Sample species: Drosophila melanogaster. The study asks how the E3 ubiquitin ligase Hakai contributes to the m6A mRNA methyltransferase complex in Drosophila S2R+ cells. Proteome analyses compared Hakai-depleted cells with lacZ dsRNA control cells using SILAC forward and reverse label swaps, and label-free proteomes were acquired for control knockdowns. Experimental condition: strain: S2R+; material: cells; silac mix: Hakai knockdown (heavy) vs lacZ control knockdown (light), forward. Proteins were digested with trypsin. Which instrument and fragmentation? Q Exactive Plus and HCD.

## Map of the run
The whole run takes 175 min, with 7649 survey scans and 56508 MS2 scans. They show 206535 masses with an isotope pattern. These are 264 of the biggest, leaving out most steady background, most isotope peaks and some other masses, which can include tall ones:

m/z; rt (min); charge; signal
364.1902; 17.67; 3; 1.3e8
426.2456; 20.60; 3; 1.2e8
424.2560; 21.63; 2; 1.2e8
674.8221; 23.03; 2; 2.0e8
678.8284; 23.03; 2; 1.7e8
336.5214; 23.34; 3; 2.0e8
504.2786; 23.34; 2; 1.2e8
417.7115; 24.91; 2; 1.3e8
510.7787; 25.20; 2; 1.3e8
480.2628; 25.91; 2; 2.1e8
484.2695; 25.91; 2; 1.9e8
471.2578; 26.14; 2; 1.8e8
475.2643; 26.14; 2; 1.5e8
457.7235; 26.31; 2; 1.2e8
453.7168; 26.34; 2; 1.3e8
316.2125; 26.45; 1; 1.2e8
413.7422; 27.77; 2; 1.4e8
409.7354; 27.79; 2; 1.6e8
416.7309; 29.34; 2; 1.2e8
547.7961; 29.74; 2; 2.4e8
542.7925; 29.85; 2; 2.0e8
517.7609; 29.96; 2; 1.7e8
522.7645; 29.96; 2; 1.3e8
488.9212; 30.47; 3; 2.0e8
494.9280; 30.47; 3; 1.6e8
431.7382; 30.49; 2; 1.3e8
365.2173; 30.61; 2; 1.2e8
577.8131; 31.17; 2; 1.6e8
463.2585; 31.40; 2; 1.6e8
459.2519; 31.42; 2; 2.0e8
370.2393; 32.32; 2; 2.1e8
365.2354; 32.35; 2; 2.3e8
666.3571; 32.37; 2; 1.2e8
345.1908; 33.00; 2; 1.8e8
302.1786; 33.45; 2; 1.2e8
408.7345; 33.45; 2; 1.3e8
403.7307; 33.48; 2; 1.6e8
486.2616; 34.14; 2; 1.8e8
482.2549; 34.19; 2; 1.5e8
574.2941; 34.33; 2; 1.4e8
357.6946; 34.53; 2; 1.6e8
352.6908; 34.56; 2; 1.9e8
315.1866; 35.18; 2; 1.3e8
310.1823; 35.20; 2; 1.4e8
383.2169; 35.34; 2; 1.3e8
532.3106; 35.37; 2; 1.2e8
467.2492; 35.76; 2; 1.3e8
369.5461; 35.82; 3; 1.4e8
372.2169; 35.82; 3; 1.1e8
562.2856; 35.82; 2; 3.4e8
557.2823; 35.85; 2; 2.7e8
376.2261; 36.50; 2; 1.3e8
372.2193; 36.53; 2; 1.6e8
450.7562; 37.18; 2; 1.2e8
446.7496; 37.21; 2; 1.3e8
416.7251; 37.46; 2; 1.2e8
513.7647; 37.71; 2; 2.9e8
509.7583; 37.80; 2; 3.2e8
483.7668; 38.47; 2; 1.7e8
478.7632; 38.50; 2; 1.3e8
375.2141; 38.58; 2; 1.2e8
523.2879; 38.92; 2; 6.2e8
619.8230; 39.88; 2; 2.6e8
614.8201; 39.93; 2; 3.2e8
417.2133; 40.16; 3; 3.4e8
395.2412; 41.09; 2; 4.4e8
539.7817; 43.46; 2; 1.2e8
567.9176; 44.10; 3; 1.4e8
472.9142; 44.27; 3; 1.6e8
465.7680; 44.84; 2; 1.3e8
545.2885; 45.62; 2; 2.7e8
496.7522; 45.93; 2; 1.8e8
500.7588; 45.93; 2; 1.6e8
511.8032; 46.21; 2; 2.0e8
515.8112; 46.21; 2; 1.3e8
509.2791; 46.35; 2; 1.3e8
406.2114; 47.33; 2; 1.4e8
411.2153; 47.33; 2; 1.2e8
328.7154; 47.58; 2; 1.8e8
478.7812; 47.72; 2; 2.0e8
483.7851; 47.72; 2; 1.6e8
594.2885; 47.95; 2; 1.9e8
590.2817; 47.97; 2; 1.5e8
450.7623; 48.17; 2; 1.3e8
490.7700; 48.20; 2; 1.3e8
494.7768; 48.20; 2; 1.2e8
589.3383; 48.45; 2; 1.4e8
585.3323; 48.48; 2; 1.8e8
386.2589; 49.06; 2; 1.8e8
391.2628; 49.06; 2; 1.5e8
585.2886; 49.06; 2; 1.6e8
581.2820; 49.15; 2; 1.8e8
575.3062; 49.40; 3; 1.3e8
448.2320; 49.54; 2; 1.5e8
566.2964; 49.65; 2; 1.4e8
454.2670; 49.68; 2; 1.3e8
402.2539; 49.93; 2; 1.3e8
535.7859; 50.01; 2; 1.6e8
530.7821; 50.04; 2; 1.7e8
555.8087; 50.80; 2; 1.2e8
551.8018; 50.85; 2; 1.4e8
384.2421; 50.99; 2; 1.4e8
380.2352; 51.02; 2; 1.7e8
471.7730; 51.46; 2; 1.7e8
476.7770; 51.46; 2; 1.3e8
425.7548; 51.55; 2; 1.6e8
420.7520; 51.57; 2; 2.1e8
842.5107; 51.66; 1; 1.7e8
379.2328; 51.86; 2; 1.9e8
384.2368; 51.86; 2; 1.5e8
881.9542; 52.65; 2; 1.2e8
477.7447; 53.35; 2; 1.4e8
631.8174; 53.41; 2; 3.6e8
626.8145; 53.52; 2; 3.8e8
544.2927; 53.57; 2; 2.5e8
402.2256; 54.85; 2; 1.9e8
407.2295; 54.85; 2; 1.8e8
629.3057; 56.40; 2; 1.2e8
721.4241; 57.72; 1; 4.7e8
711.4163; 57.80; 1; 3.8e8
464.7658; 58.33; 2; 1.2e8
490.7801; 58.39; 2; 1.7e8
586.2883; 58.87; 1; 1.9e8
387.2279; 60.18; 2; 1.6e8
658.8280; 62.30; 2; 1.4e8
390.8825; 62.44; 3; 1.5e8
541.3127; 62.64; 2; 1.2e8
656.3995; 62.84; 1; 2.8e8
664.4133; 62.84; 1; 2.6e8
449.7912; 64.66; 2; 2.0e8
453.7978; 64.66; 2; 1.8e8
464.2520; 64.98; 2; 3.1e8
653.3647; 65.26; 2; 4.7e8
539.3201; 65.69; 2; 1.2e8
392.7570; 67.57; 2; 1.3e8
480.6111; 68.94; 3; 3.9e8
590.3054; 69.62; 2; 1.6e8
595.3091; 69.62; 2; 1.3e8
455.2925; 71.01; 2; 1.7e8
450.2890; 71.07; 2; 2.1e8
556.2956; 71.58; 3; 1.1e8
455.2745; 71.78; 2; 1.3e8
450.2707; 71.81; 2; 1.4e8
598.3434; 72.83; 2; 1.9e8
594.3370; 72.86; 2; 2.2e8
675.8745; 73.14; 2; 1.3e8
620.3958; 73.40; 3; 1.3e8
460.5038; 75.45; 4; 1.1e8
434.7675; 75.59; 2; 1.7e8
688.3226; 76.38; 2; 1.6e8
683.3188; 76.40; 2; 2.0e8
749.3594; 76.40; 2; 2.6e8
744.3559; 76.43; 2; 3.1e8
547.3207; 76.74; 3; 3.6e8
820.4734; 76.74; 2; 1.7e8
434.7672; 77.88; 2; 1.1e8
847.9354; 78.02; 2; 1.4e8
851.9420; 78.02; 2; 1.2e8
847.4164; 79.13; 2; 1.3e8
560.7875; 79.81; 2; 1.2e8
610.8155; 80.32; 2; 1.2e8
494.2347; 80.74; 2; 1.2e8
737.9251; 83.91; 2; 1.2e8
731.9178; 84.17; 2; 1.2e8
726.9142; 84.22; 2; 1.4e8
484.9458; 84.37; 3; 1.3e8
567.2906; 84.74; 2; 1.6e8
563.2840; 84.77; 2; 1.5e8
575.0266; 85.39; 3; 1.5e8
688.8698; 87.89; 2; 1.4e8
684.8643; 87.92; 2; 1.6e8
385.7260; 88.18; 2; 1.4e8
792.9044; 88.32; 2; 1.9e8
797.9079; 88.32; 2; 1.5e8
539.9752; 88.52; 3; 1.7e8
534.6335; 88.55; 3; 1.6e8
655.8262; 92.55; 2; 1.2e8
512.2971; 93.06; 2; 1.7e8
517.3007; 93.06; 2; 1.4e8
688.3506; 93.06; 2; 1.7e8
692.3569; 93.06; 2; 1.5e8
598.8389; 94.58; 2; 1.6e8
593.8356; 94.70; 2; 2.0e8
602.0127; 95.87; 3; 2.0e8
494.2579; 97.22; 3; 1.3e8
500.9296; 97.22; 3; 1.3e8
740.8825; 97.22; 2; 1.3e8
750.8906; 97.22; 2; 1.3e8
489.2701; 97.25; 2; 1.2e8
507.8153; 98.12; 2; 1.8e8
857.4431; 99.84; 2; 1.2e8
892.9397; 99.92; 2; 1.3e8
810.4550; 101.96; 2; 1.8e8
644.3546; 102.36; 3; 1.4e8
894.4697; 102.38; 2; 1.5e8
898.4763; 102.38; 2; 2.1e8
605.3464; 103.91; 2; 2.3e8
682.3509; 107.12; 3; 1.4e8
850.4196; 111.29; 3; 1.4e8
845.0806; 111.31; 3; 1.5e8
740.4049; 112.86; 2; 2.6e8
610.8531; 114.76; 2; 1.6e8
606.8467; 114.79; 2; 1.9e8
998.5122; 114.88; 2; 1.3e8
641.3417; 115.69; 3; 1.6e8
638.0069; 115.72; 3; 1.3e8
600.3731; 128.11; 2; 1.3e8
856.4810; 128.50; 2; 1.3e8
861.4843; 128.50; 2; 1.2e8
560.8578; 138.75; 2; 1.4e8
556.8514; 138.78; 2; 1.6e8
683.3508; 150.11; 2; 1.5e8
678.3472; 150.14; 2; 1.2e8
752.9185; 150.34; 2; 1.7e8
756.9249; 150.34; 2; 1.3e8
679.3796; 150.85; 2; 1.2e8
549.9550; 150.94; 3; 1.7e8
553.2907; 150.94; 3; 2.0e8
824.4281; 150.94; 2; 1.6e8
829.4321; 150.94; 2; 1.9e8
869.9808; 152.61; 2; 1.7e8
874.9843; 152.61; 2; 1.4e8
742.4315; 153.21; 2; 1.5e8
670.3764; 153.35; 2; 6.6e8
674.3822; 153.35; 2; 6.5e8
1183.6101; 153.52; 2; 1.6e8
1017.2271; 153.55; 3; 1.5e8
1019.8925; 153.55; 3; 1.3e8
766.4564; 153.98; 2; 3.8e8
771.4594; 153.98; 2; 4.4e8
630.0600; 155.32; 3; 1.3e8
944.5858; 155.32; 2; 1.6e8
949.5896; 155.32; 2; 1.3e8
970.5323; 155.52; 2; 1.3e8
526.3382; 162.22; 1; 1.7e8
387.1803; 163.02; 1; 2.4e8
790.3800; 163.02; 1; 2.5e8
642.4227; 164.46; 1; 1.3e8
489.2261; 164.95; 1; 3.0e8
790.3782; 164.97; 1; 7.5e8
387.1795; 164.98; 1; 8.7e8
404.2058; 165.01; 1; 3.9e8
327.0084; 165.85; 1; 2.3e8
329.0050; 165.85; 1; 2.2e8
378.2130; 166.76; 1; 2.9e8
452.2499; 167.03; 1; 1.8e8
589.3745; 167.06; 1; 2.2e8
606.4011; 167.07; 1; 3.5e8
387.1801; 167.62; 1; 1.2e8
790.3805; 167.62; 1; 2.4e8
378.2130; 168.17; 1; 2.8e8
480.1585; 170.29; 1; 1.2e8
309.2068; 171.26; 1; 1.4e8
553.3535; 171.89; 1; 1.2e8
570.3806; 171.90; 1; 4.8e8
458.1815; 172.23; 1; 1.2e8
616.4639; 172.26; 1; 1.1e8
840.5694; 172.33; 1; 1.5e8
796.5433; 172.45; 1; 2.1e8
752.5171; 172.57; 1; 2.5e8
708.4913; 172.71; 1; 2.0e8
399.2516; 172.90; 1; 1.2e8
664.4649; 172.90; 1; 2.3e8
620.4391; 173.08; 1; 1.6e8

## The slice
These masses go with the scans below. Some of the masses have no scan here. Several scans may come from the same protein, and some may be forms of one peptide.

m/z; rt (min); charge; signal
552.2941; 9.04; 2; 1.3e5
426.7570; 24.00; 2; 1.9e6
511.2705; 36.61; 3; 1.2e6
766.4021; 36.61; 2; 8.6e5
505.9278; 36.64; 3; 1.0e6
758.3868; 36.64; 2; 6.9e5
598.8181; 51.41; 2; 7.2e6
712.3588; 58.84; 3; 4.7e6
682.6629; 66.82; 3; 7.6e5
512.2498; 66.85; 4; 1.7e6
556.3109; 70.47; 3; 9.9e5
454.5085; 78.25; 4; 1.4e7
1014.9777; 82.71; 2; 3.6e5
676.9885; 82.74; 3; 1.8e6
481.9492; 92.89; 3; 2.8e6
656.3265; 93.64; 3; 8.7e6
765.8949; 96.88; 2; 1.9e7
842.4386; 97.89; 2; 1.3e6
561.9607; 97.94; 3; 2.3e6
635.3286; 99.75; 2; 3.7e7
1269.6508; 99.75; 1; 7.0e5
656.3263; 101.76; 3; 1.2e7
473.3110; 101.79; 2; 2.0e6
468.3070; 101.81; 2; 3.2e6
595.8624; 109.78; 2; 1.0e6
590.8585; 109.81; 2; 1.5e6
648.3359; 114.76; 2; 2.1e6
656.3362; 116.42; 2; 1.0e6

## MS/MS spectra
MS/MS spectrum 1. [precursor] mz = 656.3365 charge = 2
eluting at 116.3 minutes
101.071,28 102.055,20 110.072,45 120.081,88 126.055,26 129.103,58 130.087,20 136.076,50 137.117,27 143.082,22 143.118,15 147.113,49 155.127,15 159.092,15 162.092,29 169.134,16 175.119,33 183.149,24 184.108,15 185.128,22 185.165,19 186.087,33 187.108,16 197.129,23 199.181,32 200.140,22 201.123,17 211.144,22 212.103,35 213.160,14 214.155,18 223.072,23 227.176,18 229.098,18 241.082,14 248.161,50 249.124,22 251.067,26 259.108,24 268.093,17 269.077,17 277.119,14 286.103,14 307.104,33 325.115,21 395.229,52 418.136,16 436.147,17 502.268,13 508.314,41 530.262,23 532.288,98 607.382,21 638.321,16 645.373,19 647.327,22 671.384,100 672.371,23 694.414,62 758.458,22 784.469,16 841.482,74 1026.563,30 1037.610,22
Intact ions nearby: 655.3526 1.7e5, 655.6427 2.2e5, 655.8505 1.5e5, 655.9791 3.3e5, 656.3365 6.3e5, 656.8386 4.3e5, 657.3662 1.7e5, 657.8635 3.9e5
Fragment assignments: 147.113: y1, 248.161: y2, 395.229: y3, 508.314: y4, 607.382: y5, 694.414: y6, 841.482: y7, 1026.563: y9, 286.103: b2, 129.103: y1-H2O, 130.087: y1-NH3, 268.093: b2-H2O, 269.077: b2-NH3, 325.115: b3-H2O, 143.082: a1, 647.327: precursor-H2O^2, 101.071: imm Q, 120.081: imm F
Sequence: (+42.01)-QDGQFSVLFTK, tentative
Source protein: Alpha-2-HS-glycoprotein (AHSG, P12763, Bos taurus), a common contaminant, if the peptide is right

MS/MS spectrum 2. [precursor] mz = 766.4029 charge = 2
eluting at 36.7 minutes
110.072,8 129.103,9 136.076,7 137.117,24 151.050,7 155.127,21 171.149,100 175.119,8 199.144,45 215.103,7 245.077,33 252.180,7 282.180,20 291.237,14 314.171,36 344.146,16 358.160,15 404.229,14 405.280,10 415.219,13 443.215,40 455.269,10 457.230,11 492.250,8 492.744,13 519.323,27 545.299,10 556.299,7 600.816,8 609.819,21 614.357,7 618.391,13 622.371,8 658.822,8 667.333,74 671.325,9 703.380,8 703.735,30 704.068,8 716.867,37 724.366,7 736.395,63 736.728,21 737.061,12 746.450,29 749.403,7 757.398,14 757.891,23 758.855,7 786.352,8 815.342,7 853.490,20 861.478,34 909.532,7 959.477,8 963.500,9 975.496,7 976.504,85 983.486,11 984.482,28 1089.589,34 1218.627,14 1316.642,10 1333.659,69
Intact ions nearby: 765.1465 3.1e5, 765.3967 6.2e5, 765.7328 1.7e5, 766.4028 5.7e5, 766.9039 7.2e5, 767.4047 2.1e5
Fragment assignments: 155.127: y1, 291.237: y2, 405.280: y3, 519.323: y4, 618.391: y5, 746.450: y6, 861.478: y7, 976.504: y8, 1089.589: y9, 545.299: y9^2, 1218.627: y10, 609.819: y10^2, 1333.659: y11, 667.333: y11^2, 716.867: y12^2, 199.144: b2, 314.171: b3, 443.215: b4, 556.299: b5, 671.325: b6, 786.352: b7, 137.117: y1-H2O, 959.477: y8-NH3, 600.816: y10-H2O^2, 1316.642: y11-NH3, 658.822: y11-NH3^2, 171.149: a2, 415.219: a4, 757.398: precursor-H2O^2, 757.891: precursor-NH3^2, 215.103: int(VD), 245.077: int(DE), 344.146: int(VDE), 358.160: int(DEI), 457.230: int(VDEI)
Sequence: VVDEIDDQVNNK(+8.01)K(+8.01), firm
Source protein: Zinc finger protein indra (indra, Q8IRH5)

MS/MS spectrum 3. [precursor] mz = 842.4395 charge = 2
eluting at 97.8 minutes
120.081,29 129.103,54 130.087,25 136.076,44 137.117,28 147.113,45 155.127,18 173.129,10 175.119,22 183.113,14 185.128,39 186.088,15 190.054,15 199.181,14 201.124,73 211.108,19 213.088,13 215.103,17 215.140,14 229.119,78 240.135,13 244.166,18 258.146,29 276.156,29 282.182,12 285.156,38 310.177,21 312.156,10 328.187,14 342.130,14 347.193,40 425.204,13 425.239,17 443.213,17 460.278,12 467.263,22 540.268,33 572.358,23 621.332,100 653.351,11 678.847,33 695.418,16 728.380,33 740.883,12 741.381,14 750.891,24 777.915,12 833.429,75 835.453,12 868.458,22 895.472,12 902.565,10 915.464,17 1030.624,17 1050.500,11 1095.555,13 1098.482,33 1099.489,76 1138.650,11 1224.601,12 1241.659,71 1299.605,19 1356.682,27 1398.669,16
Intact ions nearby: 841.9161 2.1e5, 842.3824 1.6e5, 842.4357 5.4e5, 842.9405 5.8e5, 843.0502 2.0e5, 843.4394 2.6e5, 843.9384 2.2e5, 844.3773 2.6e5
Fragment assignments: 147.113: y1, 276.156: y2, 347.193: y3, 460.278: y4, 915.464: y7, 1241.659: y10, 621.332: y10^2, 1356.682: y11, 678.847: y11^2, 728.380: y12^2, 777.915: y13^2, 229.119: b2, 328.187: b3, 443.213: b4, 540.268: b5, 1224.601: b10, 129.103: y1-H2O, 130.087: y1-NH3, 258.146: y2-H2O, 211.108: b2-H2O, 310.177: b3-H2O, 425.204: b4-H2O, 201.124: a2, 833.429: precursor-H2O^2, 185.128: int(LA), 213.088: int(DP), 215.103: int(VD), 312.156: int(VDP)
Sequence: EVVDPTKC(+125.05)NLLAEK, firm
Source protein: Alpha-2-HS-glycoprotein (AHSG, P12763, Bos taurus), a common contaminant

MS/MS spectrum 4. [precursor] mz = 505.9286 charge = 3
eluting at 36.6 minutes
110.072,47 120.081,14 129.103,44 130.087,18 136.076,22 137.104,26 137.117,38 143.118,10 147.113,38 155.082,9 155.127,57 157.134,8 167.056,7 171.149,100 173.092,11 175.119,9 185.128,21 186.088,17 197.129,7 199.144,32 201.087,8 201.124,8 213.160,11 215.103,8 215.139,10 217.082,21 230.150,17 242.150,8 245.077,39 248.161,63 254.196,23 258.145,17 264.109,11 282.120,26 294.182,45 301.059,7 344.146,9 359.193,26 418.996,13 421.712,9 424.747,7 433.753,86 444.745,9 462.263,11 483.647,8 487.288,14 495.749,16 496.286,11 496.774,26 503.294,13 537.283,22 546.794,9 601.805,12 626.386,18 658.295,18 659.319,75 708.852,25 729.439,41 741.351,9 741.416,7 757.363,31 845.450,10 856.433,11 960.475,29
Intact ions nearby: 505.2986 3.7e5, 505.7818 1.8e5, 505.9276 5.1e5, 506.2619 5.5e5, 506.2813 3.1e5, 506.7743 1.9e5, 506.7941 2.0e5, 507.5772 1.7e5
Compared with scan 2, this peptide measures about 16.03 Da lighter. Shared peaks include that scan's b2. Moved by the same mass, divided by the ion's charge: scan 2's y4 to 503.294, y7 to 845.450, y8 to 960.475, y9^2 to 537.283, y10^2 to 601.805.
Fragment assignments: 147.113: y1, 503.294: y4, 845.450: y7, 960.475: y8, 537.283: y9^2, 601.805: y10^2, 659.319: y11^2, 708.852: y12^2, 199.144: b2, 129.103: y1-H2O, 130.087: y1-NH3, 171.149: a2, 344.146: int(VDE)
Sequence: VVDEIDDQVNNKK, firm
Source protein: Zinc finger protein indra (indra, Q8IRH5)

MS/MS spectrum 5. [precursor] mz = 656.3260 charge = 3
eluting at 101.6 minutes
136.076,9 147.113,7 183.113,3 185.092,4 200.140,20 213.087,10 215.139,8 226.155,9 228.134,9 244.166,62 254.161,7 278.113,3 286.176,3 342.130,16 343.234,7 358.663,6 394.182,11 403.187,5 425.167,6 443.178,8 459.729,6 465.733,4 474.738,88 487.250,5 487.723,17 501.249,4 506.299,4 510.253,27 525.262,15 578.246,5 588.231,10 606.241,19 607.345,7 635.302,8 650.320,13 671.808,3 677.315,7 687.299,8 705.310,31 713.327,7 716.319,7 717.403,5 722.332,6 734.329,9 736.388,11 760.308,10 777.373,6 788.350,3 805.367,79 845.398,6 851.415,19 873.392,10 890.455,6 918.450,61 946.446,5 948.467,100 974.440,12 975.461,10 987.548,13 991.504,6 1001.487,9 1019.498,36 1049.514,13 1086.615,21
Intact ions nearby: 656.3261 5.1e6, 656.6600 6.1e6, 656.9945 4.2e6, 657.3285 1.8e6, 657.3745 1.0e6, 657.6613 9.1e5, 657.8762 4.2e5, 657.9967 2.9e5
Fragment assignments: nothing assigned
Sequence: none found

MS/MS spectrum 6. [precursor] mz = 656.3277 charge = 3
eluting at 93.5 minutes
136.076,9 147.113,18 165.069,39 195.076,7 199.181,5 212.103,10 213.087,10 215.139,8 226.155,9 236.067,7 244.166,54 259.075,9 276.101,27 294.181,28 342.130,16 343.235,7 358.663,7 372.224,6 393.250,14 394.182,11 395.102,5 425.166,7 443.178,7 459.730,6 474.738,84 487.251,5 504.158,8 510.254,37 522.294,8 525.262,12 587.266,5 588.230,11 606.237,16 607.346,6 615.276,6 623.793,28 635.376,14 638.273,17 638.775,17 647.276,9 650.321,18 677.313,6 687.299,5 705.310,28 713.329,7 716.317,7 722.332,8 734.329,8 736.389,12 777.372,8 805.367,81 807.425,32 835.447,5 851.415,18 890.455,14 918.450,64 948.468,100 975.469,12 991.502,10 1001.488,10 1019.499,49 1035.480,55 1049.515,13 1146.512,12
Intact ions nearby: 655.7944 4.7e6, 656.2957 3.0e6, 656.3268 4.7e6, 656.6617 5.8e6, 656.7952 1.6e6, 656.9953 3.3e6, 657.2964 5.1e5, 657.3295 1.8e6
Fragment assignments: nothing assigned
Sequence: unidentified

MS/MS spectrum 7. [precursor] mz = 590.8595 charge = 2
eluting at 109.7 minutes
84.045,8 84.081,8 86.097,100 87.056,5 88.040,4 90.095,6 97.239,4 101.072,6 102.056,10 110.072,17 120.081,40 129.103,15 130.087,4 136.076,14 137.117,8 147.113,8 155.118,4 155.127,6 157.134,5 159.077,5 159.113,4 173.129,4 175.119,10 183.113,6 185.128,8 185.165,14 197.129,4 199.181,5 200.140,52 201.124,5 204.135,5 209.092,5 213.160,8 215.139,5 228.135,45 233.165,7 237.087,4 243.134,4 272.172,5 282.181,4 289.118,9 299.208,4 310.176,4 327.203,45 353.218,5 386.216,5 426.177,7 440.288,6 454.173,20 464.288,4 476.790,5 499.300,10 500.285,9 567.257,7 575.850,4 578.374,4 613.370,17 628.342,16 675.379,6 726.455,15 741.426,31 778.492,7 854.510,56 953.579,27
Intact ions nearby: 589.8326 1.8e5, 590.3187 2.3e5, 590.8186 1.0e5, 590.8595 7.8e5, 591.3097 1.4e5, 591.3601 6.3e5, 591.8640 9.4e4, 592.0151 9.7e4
Fragment assignments: 175.119: y1, 272.172: y2, 386.216: y3, 499.300: y4, 628.342: y5, 741.426: y6, 854.510: y7, 953.579: y8, 228.135: b2, 327.203: b3, 440.288: b4, 310.176: b3-NH3, 87.056: a1, 200.140: a2, 299.208: a3, 185.165: int(LV-CO), 213.160: int(LV), 215.139: int(LE-CO), 243.134: int(LE), 84.045: imm E-H2O, 86.097: imm L/I, 102.056: imm E
Sequence: NLVILEINPR, firm
Source protein: glycerol kinase (Dmel\CG8298, Q7JY99)

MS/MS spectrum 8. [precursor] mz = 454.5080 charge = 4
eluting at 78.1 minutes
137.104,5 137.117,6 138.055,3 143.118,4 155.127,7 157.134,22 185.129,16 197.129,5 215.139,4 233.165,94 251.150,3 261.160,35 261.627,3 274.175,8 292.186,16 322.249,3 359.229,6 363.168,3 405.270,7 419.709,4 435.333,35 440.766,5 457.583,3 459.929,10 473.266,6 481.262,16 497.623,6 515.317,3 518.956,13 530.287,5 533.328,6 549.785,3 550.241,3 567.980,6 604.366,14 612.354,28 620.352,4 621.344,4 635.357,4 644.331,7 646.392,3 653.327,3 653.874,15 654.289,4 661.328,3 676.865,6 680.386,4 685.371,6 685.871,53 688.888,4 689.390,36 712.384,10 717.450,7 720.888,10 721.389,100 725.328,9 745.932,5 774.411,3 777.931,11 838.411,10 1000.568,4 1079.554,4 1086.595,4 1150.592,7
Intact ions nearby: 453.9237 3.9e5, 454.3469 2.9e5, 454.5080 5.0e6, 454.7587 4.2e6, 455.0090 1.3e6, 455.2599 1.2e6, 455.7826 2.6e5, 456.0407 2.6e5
Fragment assignments: nothing assigned
Sequence: unassigned

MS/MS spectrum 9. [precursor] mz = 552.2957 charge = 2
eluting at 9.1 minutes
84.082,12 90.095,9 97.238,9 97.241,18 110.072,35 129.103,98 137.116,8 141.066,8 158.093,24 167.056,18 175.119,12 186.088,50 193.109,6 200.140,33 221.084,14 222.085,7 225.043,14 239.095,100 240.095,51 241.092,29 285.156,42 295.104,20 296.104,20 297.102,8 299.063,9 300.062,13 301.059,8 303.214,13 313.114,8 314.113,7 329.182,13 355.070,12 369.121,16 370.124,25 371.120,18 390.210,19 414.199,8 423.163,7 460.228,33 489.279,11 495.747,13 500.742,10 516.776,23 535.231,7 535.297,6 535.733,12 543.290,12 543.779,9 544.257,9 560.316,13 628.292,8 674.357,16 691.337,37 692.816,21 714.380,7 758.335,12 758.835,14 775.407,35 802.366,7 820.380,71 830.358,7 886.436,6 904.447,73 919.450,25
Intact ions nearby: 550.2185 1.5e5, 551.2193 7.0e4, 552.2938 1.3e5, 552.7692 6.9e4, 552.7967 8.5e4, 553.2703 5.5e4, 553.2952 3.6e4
Fragment assignments: 175.119: y1, 390.210: y3, 489.279: y4, 560.316: y5, 674.357: y6, 775.407: y7, 904.447: y8, 516.776: y9^2, 200.140: b2, 329.182: b3, 714.380: b7, 158.093: y1-NH3, 886.436: y8-H2O, 543.290: precursor-H2O^2, 543.779: precursor-NH3^2, 285.156: int(NAV), 84.082: imm K-NH3
Sequence: AKETNAVSQR, firm
Source protein: Zinc finger protein indra (indra, Q8IRH5)

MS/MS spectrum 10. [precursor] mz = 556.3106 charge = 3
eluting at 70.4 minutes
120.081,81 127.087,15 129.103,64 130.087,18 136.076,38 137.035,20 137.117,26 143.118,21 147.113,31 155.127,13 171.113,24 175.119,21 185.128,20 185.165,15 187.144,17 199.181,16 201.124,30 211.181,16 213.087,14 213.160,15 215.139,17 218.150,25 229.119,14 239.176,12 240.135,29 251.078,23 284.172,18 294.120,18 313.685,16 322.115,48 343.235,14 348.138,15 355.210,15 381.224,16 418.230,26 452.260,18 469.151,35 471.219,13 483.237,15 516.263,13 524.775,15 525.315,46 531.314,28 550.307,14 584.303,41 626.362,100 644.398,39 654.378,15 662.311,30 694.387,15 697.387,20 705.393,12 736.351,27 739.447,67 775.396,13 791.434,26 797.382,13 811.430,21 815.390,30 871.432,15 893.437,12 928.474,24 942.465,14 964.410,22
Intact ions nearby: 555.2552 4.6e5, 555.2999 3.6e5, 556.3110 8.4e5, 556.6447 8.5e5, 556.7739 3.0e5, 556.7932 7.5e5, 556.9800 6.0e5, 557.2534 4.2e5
Fragment assignments: 147.113: y1, 284.172: y2, 355.210: y3, 525.315: y5, 626.362: y6, 313.685: y6^2, 739.447: y7, 705.393: y14^2, 815.390: b8, 928.474: b9, 129.103: y1-H2O, 130.087: y1-NH3, 240.135: b2-H2O, 797.382: b8-H2O, 343.235: a3, 550.307: precursor-H2O^3
Sequence: EKLDSANGLITGIAHK, firm
Source protein: glycerol kinase (Dmel\CG8298, Q7JY99)

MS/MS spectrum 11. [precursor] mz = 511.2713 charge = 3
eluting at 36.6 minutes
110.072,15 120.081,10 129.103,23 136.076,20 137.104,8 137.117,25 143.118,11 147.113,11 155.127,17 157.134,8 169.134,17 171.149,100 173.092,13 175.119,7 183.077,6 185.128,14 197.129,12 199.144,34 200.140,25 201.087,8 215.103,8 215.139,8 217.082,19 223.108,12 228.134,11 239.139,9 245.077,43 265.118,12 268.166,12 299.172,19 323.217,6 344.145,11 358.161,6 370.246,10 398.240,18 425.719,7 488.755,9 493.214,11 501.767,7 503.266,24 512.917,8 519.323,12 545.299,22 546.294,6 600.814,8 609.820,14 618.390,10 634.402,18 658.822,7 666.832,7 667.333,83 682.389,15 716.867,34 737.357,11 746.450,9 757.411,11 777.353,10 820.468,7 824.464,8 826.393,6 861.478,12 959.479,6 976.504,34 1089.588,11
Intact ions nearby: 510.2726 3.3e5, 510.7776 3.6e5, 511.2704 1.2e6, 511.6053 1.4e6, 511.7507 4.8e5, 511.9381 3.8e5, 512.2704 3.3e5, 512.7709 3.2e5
The same neutral mass as scan 2, in a different charge state and at about the same time. Shared peaks include scan 2's y6, y7, y8, y9, y9^2, y10^2, y11^2 and y12^2.
Fragment assignments: 155.127: y1, 519.323: y4, 618.390: y5, 746.450: y6, 861.478: y7, 976.504: y8, 488.755: y8^2, 1089.588: y9, 545.299: y9^2, 609.820: y10^2, 667.333: y11^2, 716.867: y12^2, 199.144: b2, 137.117: y1-H2O, 959.479: y8-NH3, 600.814: y10-H2O^2, 658.822: y11-NH3^2, 171.149: a2, 200.140: int(QV-CO), 215.103: int(VD), 217.082: int(DE-CO), 228.134: int(QV), 245.077: int(DE), 344.145: int(VDE), 358.161: int(DEI)
Sequence: VVDEIDDQVNNK(+8.01)K(+8.01), firm
Source protein: Zinc finger protein indra (indra, Q8IRH5)

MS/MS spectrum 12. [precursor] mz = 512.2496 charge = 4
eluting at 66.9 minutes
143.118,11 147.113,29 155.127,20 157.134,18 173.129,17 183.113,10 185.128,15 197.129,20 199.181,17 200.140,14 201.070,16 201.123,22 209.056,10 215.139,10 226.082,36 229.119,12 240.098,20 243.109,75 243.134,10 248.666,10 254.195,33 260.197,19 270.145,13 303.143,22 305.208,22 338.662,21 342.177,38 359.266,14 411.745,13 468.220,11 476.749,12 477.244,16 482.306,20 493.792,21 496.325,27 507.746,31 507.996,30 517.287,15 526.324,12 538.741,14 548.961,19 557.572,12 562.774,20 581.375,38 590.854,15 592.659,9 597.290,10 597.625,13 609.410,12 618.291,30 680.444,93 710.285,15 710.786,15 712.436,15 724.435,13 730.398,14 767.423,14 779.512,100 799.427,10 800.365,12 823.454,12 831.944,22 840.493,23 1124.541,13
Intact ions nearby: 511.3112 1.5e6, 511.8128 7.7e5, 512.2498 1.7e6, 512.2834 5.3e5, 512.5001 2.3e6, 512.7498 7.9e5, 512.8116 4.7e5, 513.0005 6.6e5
Fragment assignments: 147.113: y1, 260.197: y2, 359.266: y3, 496.325: y4, 248.666: y4^2, 609.410: y5, 305.208: y5^2, 724.435: y6, 476.749: y7^2, 1124.541: y9, 562.774: y9^2, 597.290: y15^3, 618.291: y10-H2O^2, 240.098: b2-NH3, 468.220: b4-H2O, 303.143: b5-H2O^2, 338.662: b6-H2O^2, 538.741: b10-H2O^2, 710.285: b12-H2O^2, 507.746: precursor-H2O^4, 507.996: precursor-NH3^4, 597.625: y15^3 iso1, 710.786: b12-H2O^2 iso1
Sequence: QQTQHAVEGDC(+125.05)DIHVLK, firm
Source protein: Alpha-2-HS-glycoprotein (AHSG, P12763, Bos taurus), a common contaminant

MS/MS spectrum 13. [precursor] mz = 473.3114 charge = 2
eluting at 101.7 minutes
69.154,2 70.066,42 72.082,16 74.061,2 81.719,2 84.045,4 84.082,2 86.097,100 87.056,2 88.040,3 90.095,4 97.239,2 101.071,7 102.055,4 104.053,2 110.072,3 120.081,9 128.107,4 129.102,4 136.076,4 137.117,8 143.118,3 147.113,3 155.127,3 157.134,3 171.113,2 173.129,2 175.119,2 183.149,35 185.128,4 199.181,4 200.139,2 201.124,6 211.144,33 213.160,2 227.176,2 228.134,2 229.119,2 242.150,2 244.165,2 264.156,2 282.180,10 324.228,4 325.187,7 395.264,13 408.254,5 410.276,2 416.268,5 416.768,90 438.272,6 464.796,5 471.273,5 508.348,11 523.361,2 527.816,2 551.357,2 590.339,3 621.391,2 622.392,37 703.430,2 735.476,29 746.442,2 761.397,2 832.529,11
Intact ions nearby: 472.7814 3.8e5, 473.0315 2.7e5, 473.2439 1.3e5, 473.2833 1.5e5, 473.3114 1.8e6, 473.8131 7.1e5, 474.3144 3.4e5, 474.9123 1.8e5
Fragment assignments: 185.128: y1, 282.180: y2, 395.264: y3, 508.348: y4, 622.392: y5, 735.476: y6, 832.529: y7, 416.768: y7^2, 211.144: b2, 324.228: b3, 438.272: b4, 551.357: b5, 408.254: y7-NH3^2, 183.149: a2, 410.276: a4, 523.361: a5, 464.796: precursor-NH3^2, 199.181: int(IL-CO), 200.139: int(LN-CO), 227.176: int(IL), 228.134: int(LN), 325.187: int(PLN), 70.066: imm P, 86.097: imm L/I, 87.056: imm N
Sequence: LPLNILPR(+10.01), firm
Source protein: glycerol kinase (Dmel\CG8298, Q7JY99)

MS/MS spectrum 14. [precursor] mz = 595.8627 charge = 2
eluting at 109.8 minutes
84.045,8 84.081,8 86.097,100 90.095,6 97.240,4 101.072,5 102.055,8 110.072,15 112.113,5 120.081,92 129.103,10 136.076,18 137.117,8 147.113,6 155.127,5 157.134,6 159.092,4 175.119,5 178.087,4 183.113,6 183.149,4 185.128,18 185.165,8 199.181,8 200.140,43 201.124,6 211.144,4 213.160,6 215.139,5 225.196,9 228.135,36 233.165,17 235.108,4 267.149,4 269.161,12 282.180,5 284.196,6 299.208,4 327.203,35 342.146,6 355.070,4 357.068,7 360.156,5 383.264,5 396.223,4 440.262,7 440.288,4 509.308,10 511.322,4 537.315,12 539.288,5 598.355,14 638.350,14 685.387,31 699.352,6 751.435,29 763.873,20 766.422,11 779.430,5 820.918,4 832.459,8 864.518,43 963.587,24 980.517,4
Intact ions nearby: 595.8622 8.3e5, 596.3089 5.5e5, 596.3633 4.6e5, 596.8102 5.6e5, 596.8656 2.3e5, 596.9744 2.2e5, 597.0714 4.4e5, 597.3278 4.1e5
Compared with scan 7, this peptide measures about 10.01 Da heavier. Recurring here: that scan's b2, b3 and b4. Shifted by that mass: scan 7's y1 to 185.128, y2 to 282.180, y3 to 396.223, y4 to 509.308, y5 to 638.350.
Fragment assignments: 185.128: y1, 282.180: y2, 396.223: y3, 509.308: y4, 638.350: y5, 751.435: y6, 864.518: y7, 963.587: y8, 228.135: b2, 327.203: b3, 440.288: b4, 200.140: a2, 299.208: a3, 185.165: int(LV-CO), 213.160: int(LV), 84.045: imm E-H2O, 86.097: imm L/I, 102.055: imm E
Sequence: NLVILEINPR(+10.01), firm
Source protein: glycerol kinase (Dmel\CG8298, Q7JY99)

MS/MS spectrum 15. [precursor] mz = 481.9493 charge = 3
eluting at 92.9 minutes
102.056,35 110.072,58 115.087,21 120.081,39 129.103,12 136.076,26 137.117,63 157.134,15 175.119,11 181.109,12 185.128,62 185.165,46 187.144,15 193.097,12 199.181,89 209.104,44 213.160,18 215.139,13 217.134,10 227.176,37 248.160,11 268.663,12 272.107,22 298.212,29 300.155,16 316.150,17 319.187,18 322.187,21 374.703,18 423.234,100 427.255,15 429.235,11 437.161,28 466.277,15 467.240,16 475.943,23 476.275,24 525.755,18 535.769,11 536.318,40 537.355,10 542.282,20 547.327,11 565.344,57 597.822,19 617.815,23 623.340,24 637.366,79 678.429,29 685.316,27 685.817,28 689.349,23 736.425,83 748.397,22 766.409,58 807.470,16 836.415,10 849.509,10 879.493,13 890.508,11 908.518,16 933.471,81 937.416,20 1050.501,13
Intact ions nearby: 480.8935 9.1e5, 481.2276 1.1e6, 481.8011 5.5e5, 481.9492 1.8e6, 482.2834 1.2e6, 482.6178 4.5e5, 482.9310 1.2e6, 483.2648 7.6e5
Fragment assignments: 185.128: y1, 322.187: y2, 423.234: y3, 536.318: y4, 268.663: y4^2, 637.366: y5, 319.187: y5^2, 766.409: y6, 879.493: y7, 597.822: y10^2, 466.277: b4, 565.344: b5, 678.429: b6, 807.470: b7, 908.518: b8, 748.397: y6-H2O, 374.703: y6-H2O^2, 890.508: b8-H2O, 475.943: precursor-H2O^3, 476.275: precursor-NH3^3, 316.150: int(TDV), 429.235: int(ITDV), 102.056: imm E, 110.072: imm H
Sequence: K(+8.01)ITDVLETITHR(+10.01), firm
Source protein: Zinc finger protein indra (indra, Q8IRH5)

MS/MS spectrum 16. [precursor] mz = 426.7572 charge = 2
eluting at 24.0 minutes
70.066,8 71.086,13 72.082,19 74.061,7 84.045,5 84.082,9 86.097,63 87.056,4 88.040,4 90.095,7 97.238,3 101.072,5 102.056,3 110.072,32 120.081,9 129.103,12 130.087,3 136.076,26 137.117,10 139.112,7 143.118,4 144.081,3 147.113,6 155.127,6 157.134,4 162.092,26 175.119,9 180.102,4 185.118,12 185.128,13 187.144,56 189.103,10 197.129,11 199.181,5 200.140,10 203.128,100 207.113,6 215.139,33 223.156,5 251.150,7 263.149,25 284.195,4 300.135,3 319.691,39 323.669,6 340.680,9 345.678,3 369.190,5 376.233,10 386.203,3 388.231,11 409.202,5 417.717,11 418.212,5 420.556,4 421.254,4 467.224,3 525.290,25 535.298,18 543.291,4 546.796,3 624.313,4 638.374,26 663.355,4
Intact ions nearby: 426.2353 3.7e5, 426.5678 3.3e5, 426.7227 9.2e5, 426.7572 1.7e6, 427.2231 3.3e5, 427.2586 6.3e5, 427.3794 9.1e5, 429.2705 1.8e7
Fragment assignments: 175.119: y1, 388.231: y3, 525.290: y4, 263.149: y4^2, 638.374: y5, 319.691: y5^2, 376.233: y6^2, 215.139: b2, 197.129: b2-H2O, 74.061: a1, 187.144: a2, 223.156: int(LH-CO), 251.150: int(LH), 72.082: imm V, 86.097: imm L/I, 87.056: imm N, 110.072: imm H
Sequence: TLLHNVR, firm
Source protein: glycerol kinase (Dmel\CG8298, Q7JY99)

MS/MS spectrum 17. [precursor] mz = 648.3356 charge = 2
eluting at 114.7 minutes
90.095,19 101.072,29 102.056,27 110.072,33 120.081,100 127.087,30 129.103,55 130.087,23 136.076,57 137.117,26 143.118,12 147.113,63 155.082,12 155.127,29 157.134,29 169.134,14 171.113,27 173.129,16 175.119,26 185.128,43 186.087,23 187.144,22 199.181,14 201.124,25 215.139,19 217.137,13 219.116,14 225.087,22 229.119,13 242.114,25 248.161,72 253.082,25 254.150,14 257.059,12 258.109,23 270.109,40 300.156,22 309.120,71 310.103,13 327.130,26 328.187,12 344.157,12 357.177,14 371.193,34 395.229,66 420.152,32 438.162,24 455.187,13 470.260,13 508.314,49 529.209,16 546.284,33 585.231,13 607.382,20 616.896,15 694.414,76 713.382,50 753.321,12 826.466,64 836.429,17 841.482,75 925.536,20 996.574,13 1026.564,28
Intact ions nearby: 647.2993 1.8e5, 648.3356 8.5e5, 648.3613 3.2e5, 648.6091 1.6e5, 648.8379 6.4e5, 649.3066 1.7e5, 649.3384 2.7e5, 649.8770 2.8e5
Fragment assignments: 147.113: y1, 248.161: y2, 395.229: y3, 508.314: y4, 607.382: y5, 694.414: y6, 841.482: y7, 1026.564: y9, 155.082: b1, 270.109: b2, 327.130: b3, 455.187: b4, 129.103: y1-H2O, 130.087: y1-NH3, 253.082: b2-NH3, 309.120: b3-H2O, 310.103: b3-NH3, 438.162: b4-NH3, 585.231: b5-NH3, 127.087: a1, 242.114: a2, 186.087: int(GQ), 101.072: imm Q, 120.081: imm F
Sequence: (+26.02)-QDGQFSVLFTK, fair
Source protein: Alpha-2-HS-glycoprotein (AHSG, P12763, Bos taurus), a common contaminant, if the peptide is right

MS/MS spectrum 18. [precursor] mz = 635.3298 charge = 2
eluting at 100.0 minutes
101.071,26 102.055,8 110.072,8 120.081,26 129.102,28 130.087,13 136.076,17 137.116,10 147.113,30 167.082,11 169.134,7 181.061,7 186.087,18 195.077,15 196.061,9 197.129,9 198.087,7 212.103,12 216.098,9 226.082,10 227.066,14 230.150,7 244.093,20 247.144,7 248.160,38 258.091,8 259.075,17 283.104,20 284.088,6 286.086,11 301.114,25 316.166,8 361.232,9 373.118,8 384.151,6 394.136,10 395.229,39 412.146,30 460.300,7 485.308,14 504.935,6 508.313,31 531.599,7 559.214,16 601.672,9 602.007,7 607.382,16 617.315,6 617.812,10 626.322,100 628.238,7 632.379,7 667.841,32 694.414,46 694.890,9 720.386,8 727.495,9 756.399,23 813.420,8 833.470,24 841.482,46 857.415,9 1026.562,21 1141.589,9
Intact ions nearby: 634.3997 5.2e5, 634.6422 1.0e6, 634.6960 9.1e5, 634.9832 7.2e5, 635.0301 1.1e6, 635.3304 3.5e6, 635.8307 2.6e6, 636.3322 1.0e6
Fragment assignments: 147.113: y1, 248.160: y2, 395.229: y3, 508.313: y4, 607.382: y5, 694.414: y6, 841.482: y7, 1026.562: y9, 1141.589: y10, 244.093: b2, 301.114: b3, 129.102: y1-H2O, 130.087: y1-NH3, 230.150: y2-H2O, 226.082: b2-H2O, 227.066: b2-NH3, 283.104: b3-H2O, 284.088: b3-NH3, 412.146: b4-NH3, 559.214: b5-NH3, 857.415: b8-H2O, 101.071: a1, 216.098: a2, 626.322: precursor-H2O^2, 186.087: int(GQ), 120.081: imm F
Sequence: QDGQFSVLFTK, firm
Source protein: Alpha-2-HS-glycoprotein (AHSG, P12763, Bos taurus), a common contaminant

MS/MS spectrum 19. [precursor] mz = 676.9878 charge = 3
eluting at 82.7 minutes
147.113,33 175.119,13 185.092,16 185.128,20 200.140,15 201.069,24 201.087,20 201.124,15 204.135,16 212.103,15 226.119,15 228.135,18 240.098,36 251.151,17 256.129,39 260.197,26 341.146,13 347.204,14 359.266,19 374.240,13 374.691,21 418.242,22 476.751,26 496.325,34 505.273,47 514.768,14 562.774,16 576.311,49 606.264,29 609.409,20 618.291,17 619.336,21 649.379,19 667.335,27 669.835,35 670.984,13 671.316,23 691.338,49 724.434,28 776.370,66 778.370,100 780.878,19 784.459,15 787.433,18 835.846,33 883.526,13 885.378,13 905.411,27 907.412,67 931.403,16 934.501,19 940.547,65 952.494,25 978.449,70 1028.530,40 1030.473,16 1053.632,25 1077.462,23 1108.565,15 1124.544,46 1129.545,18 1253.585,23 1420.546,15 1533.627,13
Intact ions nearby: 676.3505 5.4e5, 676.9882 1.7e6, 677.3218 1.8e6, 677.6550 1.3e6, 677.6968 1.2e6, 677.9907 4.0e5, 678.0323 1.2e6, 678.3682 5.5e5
Against scan 12, this peptide measures about 17.03 Da lighter. Recurring here: that scan's y2, y3, y4, y5, y6, y7^2, y9 and y9^2.
Fragment assignments: 147.113: y1, 260.197: y2, 359.266: y3, 496.325: y4, 609.409: y5, 724.434: y6, 952.494: y7, 476.751: y7^2, 1124.544: y9, 562.774: y9^2, 1253.585: y10, 780.878: y13^2, 240.098: b2, 341.146: b3, 606.264: b5, 776.370: b7, 905.411: b8, 1077.462: b10, 1420.546: b12, 1533.627: b13, 835.846: b14^2, 885.378: b15^2, 618.291: y10-H2O^2, 212.103: a2, 670.984: precursor-H2O^3, 671.316: precursor-NH3^3
Sequence: (-17.03)-QQTQHAVEGDC(+125.05)DIHVLK, firm
Source protein: Alpha-2-HS-glycoprotein (AHSG, P12763, Bos taurus), a common contaminant
Likely interfering peptide: VKVQSLEVGIAESDASAATR [z=3] - 175.119: y1, 347.204: y3, 418.242: y4, 505.273: y5, 576.311: y6, 691.338: y7, 778.370: y8, 784.459: b7, 883.526: b8, 907.412: y9, 940.547: b9, 978.449: y10, 1053.632: b10

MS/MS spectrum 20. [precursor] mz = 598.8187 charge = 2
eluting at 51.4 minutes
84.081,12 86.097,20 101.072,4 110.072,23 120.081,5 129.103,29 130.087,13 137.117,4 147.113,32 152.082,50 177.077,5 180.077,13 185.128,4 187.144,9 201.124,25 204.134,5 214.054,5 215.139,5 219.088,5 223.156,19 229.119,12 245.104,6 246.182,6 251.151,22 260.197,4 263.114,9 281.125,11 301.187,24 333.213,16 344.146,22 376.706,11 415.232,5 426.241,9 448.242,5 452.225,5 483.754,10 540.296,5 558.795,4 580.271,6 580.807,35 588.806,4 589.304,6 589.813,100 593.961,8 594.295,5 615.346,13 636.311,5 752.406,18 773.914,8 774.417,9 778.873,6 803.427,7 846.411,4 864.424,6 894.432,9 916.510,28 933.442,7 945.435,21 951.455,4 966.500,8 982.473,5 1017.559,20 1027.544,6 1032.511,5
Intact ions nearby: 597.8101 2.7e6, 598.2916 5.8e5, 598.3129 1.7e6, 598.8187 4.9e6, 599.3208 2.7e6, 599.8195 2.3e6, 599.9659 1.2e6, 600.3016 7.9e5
Fragment assignments: 147.113: y1, 246.182: y2, 333.213: y3, 448.242: y4, 803.427: y7, 916.510: y8, 1017.559: y9, 180.077: b1, 281.125: b2, 636.311: b5, 864.424: b7, 951.455: b8, 129.103: y1-H2O, 130.087: y1-NH3, 263.114: b2-H2O, 846.411: b7-H2O, 933.442: b8-H2O, 1032.511: b9-H2O, 152.082: a1, 589.813: precursor-H2O^2, 187.144: int(TL-CO), 201.124: int(ID-CO), 215.139: int(TL), 229.119: int(ID), 84.081: imm K-NH3, 86.097: imm L/I, 101.072: imm Q, 110.072: imm H
Sequence: (+42.01)-HTLNQIDSVK, good
Source protein: Alpha-2-HS-glycoprotein (AHSG, P12763, Bos taurus), a common contaminant

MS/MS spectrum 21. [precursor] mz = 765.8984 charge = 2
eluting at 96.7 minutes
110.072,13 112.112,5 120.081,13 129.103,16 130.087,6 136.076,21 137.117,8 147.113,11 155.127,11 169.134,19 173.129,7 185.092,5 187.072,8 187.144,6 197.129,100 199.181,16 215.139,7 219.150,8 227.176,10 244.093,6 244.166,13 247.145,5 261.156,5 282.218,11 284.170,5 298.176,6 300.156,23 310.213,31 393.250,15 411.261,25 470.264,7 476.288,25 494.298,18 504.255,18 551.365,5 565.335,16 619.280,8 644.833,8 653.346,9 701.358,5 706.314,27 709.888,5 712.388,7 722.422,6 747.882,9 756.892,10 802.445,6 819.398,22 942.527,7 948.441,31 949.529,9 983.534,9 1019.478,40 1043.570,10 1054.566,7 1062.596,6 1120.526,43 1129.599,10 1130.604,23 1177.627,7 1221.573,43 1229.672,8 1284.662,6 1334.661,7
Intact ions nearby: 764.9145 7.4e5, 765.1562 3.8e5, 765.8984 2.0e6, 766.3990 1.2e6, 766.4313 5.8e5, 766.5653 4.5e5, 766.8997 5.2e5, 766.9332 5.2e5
Fragment assignments: 722.422: y6, 983.534: y8, 1054.566: y9, 1284.662: y11, 247.145: b2, 219.150: a2, 756.892: precursor-H2O^2, 110.072: imm H, 120.081: imm F
Sequence: VFTEANFLSSHLR(+10.01), speculative or VPLTPSQFMSPAQK, speculative
Source protein: Zinc finger protein indra (indra, Q8IRH5), if the peptide is right

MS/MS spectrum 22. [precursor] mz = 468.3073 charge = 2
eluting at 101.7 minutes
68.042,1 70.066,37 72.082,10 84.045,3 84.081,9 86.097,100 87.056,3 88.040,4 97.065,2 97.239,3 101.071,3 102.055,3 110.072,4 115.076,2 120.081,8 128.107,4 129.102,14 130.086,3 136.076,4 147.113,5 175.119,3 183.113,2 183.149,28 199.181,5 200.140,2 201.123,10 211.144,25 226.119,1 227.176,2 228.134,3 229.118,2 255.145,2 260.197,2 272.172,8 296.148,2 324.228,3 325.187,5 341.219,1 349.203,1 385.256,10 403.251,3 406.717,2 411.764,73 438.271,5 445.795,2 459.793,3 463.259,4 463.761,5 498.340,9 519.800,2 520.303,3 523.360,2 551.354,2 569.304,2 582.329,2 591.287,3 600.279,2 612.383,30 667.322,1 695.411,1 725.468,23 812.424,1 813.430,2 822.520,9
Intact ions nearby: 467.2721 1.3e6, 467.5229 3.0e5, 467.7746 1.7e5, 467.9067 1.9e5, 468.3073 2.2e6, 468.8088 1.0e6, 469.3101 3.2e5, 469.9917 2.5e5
Compared with scan 13, this peptide measures about 10.01 Da lighter. Shared peaks include scan 13's b2, b3, b4 and b5. Moved by the same mass: scan 13's y1 to 175.119, y2 to 272.172, y3 to 385.256, y4 to 498.340, y5 to 612.383.
Fragment assignments: 175.119: y1, 272.172: y2, 385.256: y3, 498.340: y4, 612.383: y5, 725.468: y6, 822.520: y7, 411.764: y7^2, 211.144: b2, 324.228: b3, 438.271: b4, 551.354: b5, 255.145: y2-NH3, 403.251: y7-NH3^2, 183.149: a2, 523.360: a5, 459.793: precursor-NH3^2, 199.181: int(IL-CO), 200.140: int(LN-CO), 227.176: int(IL), 228.134: int(LN), 325.187: int(PLN), 341.219: int(LNI), 70.066: imm P, 86.097: imm L/I, 87.056: imm N
Sequence: LPLNILPR, firm
Source protein: glycerol kinase (Dmel\CG8298, Q7JY99)

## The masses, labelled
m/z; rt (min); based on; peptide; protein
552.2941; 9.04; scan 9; AKETNAVSQR; indra
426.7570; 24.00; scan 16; TLLHNVR; glycerol kinase (Q7JY99)
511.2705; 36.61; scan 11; VVDEIDDQVNNK(+8.01)K(+8.01); indra
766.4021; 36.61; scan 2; VVDEIDDQVNNK(+8.01)K(+8.01); indra
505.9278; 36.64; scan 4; VVDEIDDQVNNKK; indra
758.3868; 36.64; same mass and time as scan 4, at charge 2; VVDEIDDQVNNKK; indra
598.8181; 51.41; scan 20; (+42.01)-HTLNQIDSVK; AHSG of Bos taurus, a contaminant
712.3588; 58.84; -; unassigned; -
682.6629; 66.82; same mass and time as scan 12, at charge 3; QQTQHAVEGDC(+125.05)DIHVLK; AHSG of Bos taurus, a contaminant
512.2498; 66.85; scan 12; QQTQHAVEGDC(+125.05)DIHVLK; AHSG of Bos taurus, a contaminant
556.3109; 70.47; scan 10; EKLDSANGLITGIAHK; glycerol kinase (Q7JY99)
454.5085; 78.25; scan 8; unassigned; -
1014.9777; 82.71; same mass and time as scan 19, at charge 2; (-17.03)-QQTQHAVEGDC(+125.05)DIHVLK; AHSG of Bos taurus, a contaminant
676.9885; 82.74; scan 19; (-17.03)-QQTQHAVEGDC(+125.05)DIHVLK; AHSG of Bos taurus, a contaminant
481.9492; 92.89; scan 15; K(+8.01)ITDVLETITHR(+10.01); indra
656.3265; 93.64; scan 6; unassigned; -
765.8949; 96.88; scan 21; VFTEANFLSSHLR(+10.01) (only a guess); indra, if the peptide is right
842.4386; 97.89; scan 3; EVVDPTKC(+125.05)NLLAEK; AHSG of Bos taurus, a contaminant
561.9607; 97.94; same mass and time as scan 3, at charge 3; EVVDPTKC(+125.05)NLLAEK; AHSG of Bos taurus, a contaminant
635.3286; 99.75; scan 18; QDGQFSVLFTK; AHSG of Bos taurus, a contaminant
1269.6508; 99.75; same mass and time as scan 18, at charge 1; QDGQFSVLFTK; AHSG of Bos taurus, a contaminant
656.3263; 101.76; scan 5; unassigned; -
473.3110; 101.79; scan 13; LPLNILPR(+10.01); glycerol kinase (Q7JY99)
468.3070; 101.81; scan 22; LPLNILPR; glycerol kinase (Q7JY99)
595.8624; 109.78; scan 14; NLVILEINPR(+10.01); glycerol kinase (Q7JY99)
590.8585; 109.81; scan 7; NLVILEINPR; glycerol kinase (Q7JY99)
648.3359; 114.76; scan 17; (+26.02)-QDGQFSVLFTK (uncertain); AHSG of Bos taurus, a contaminant, if the peptide is right
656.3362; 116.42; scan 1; (+42.01)-QDGQFSVLFTK (uncertain); AHSG of Bos taurus, a contaminant, if the peptide is right

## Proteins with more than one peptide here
- Scans 2, 4, 9, 11 and 15: 3 peptides of Zinc finger protein indra (indra, Q8IRH5). These scans cover residues 42-53, 314-323 and 346-358 of its 733 residues. Scan 21 may belong here too.
- Scans 3, 12, 18, 19 and 20: 4 peptides of Alpha-2-HS-glycoprotein (AHSG, P12763, Bos taurus), a common contaminant. These scans cover residues 58-67, 104-131 and 212-225 of its 359 residues. Scans 1 and 17 may belong here too.
- Scans 7, 10, 13, 14, 16 and 22: 4 peptides of glycerol kinase (Dmel\CG8298, Q7JY99). These scans cover residues 74-83, 125-131, 225-232 and 292-307 of its 596 residues.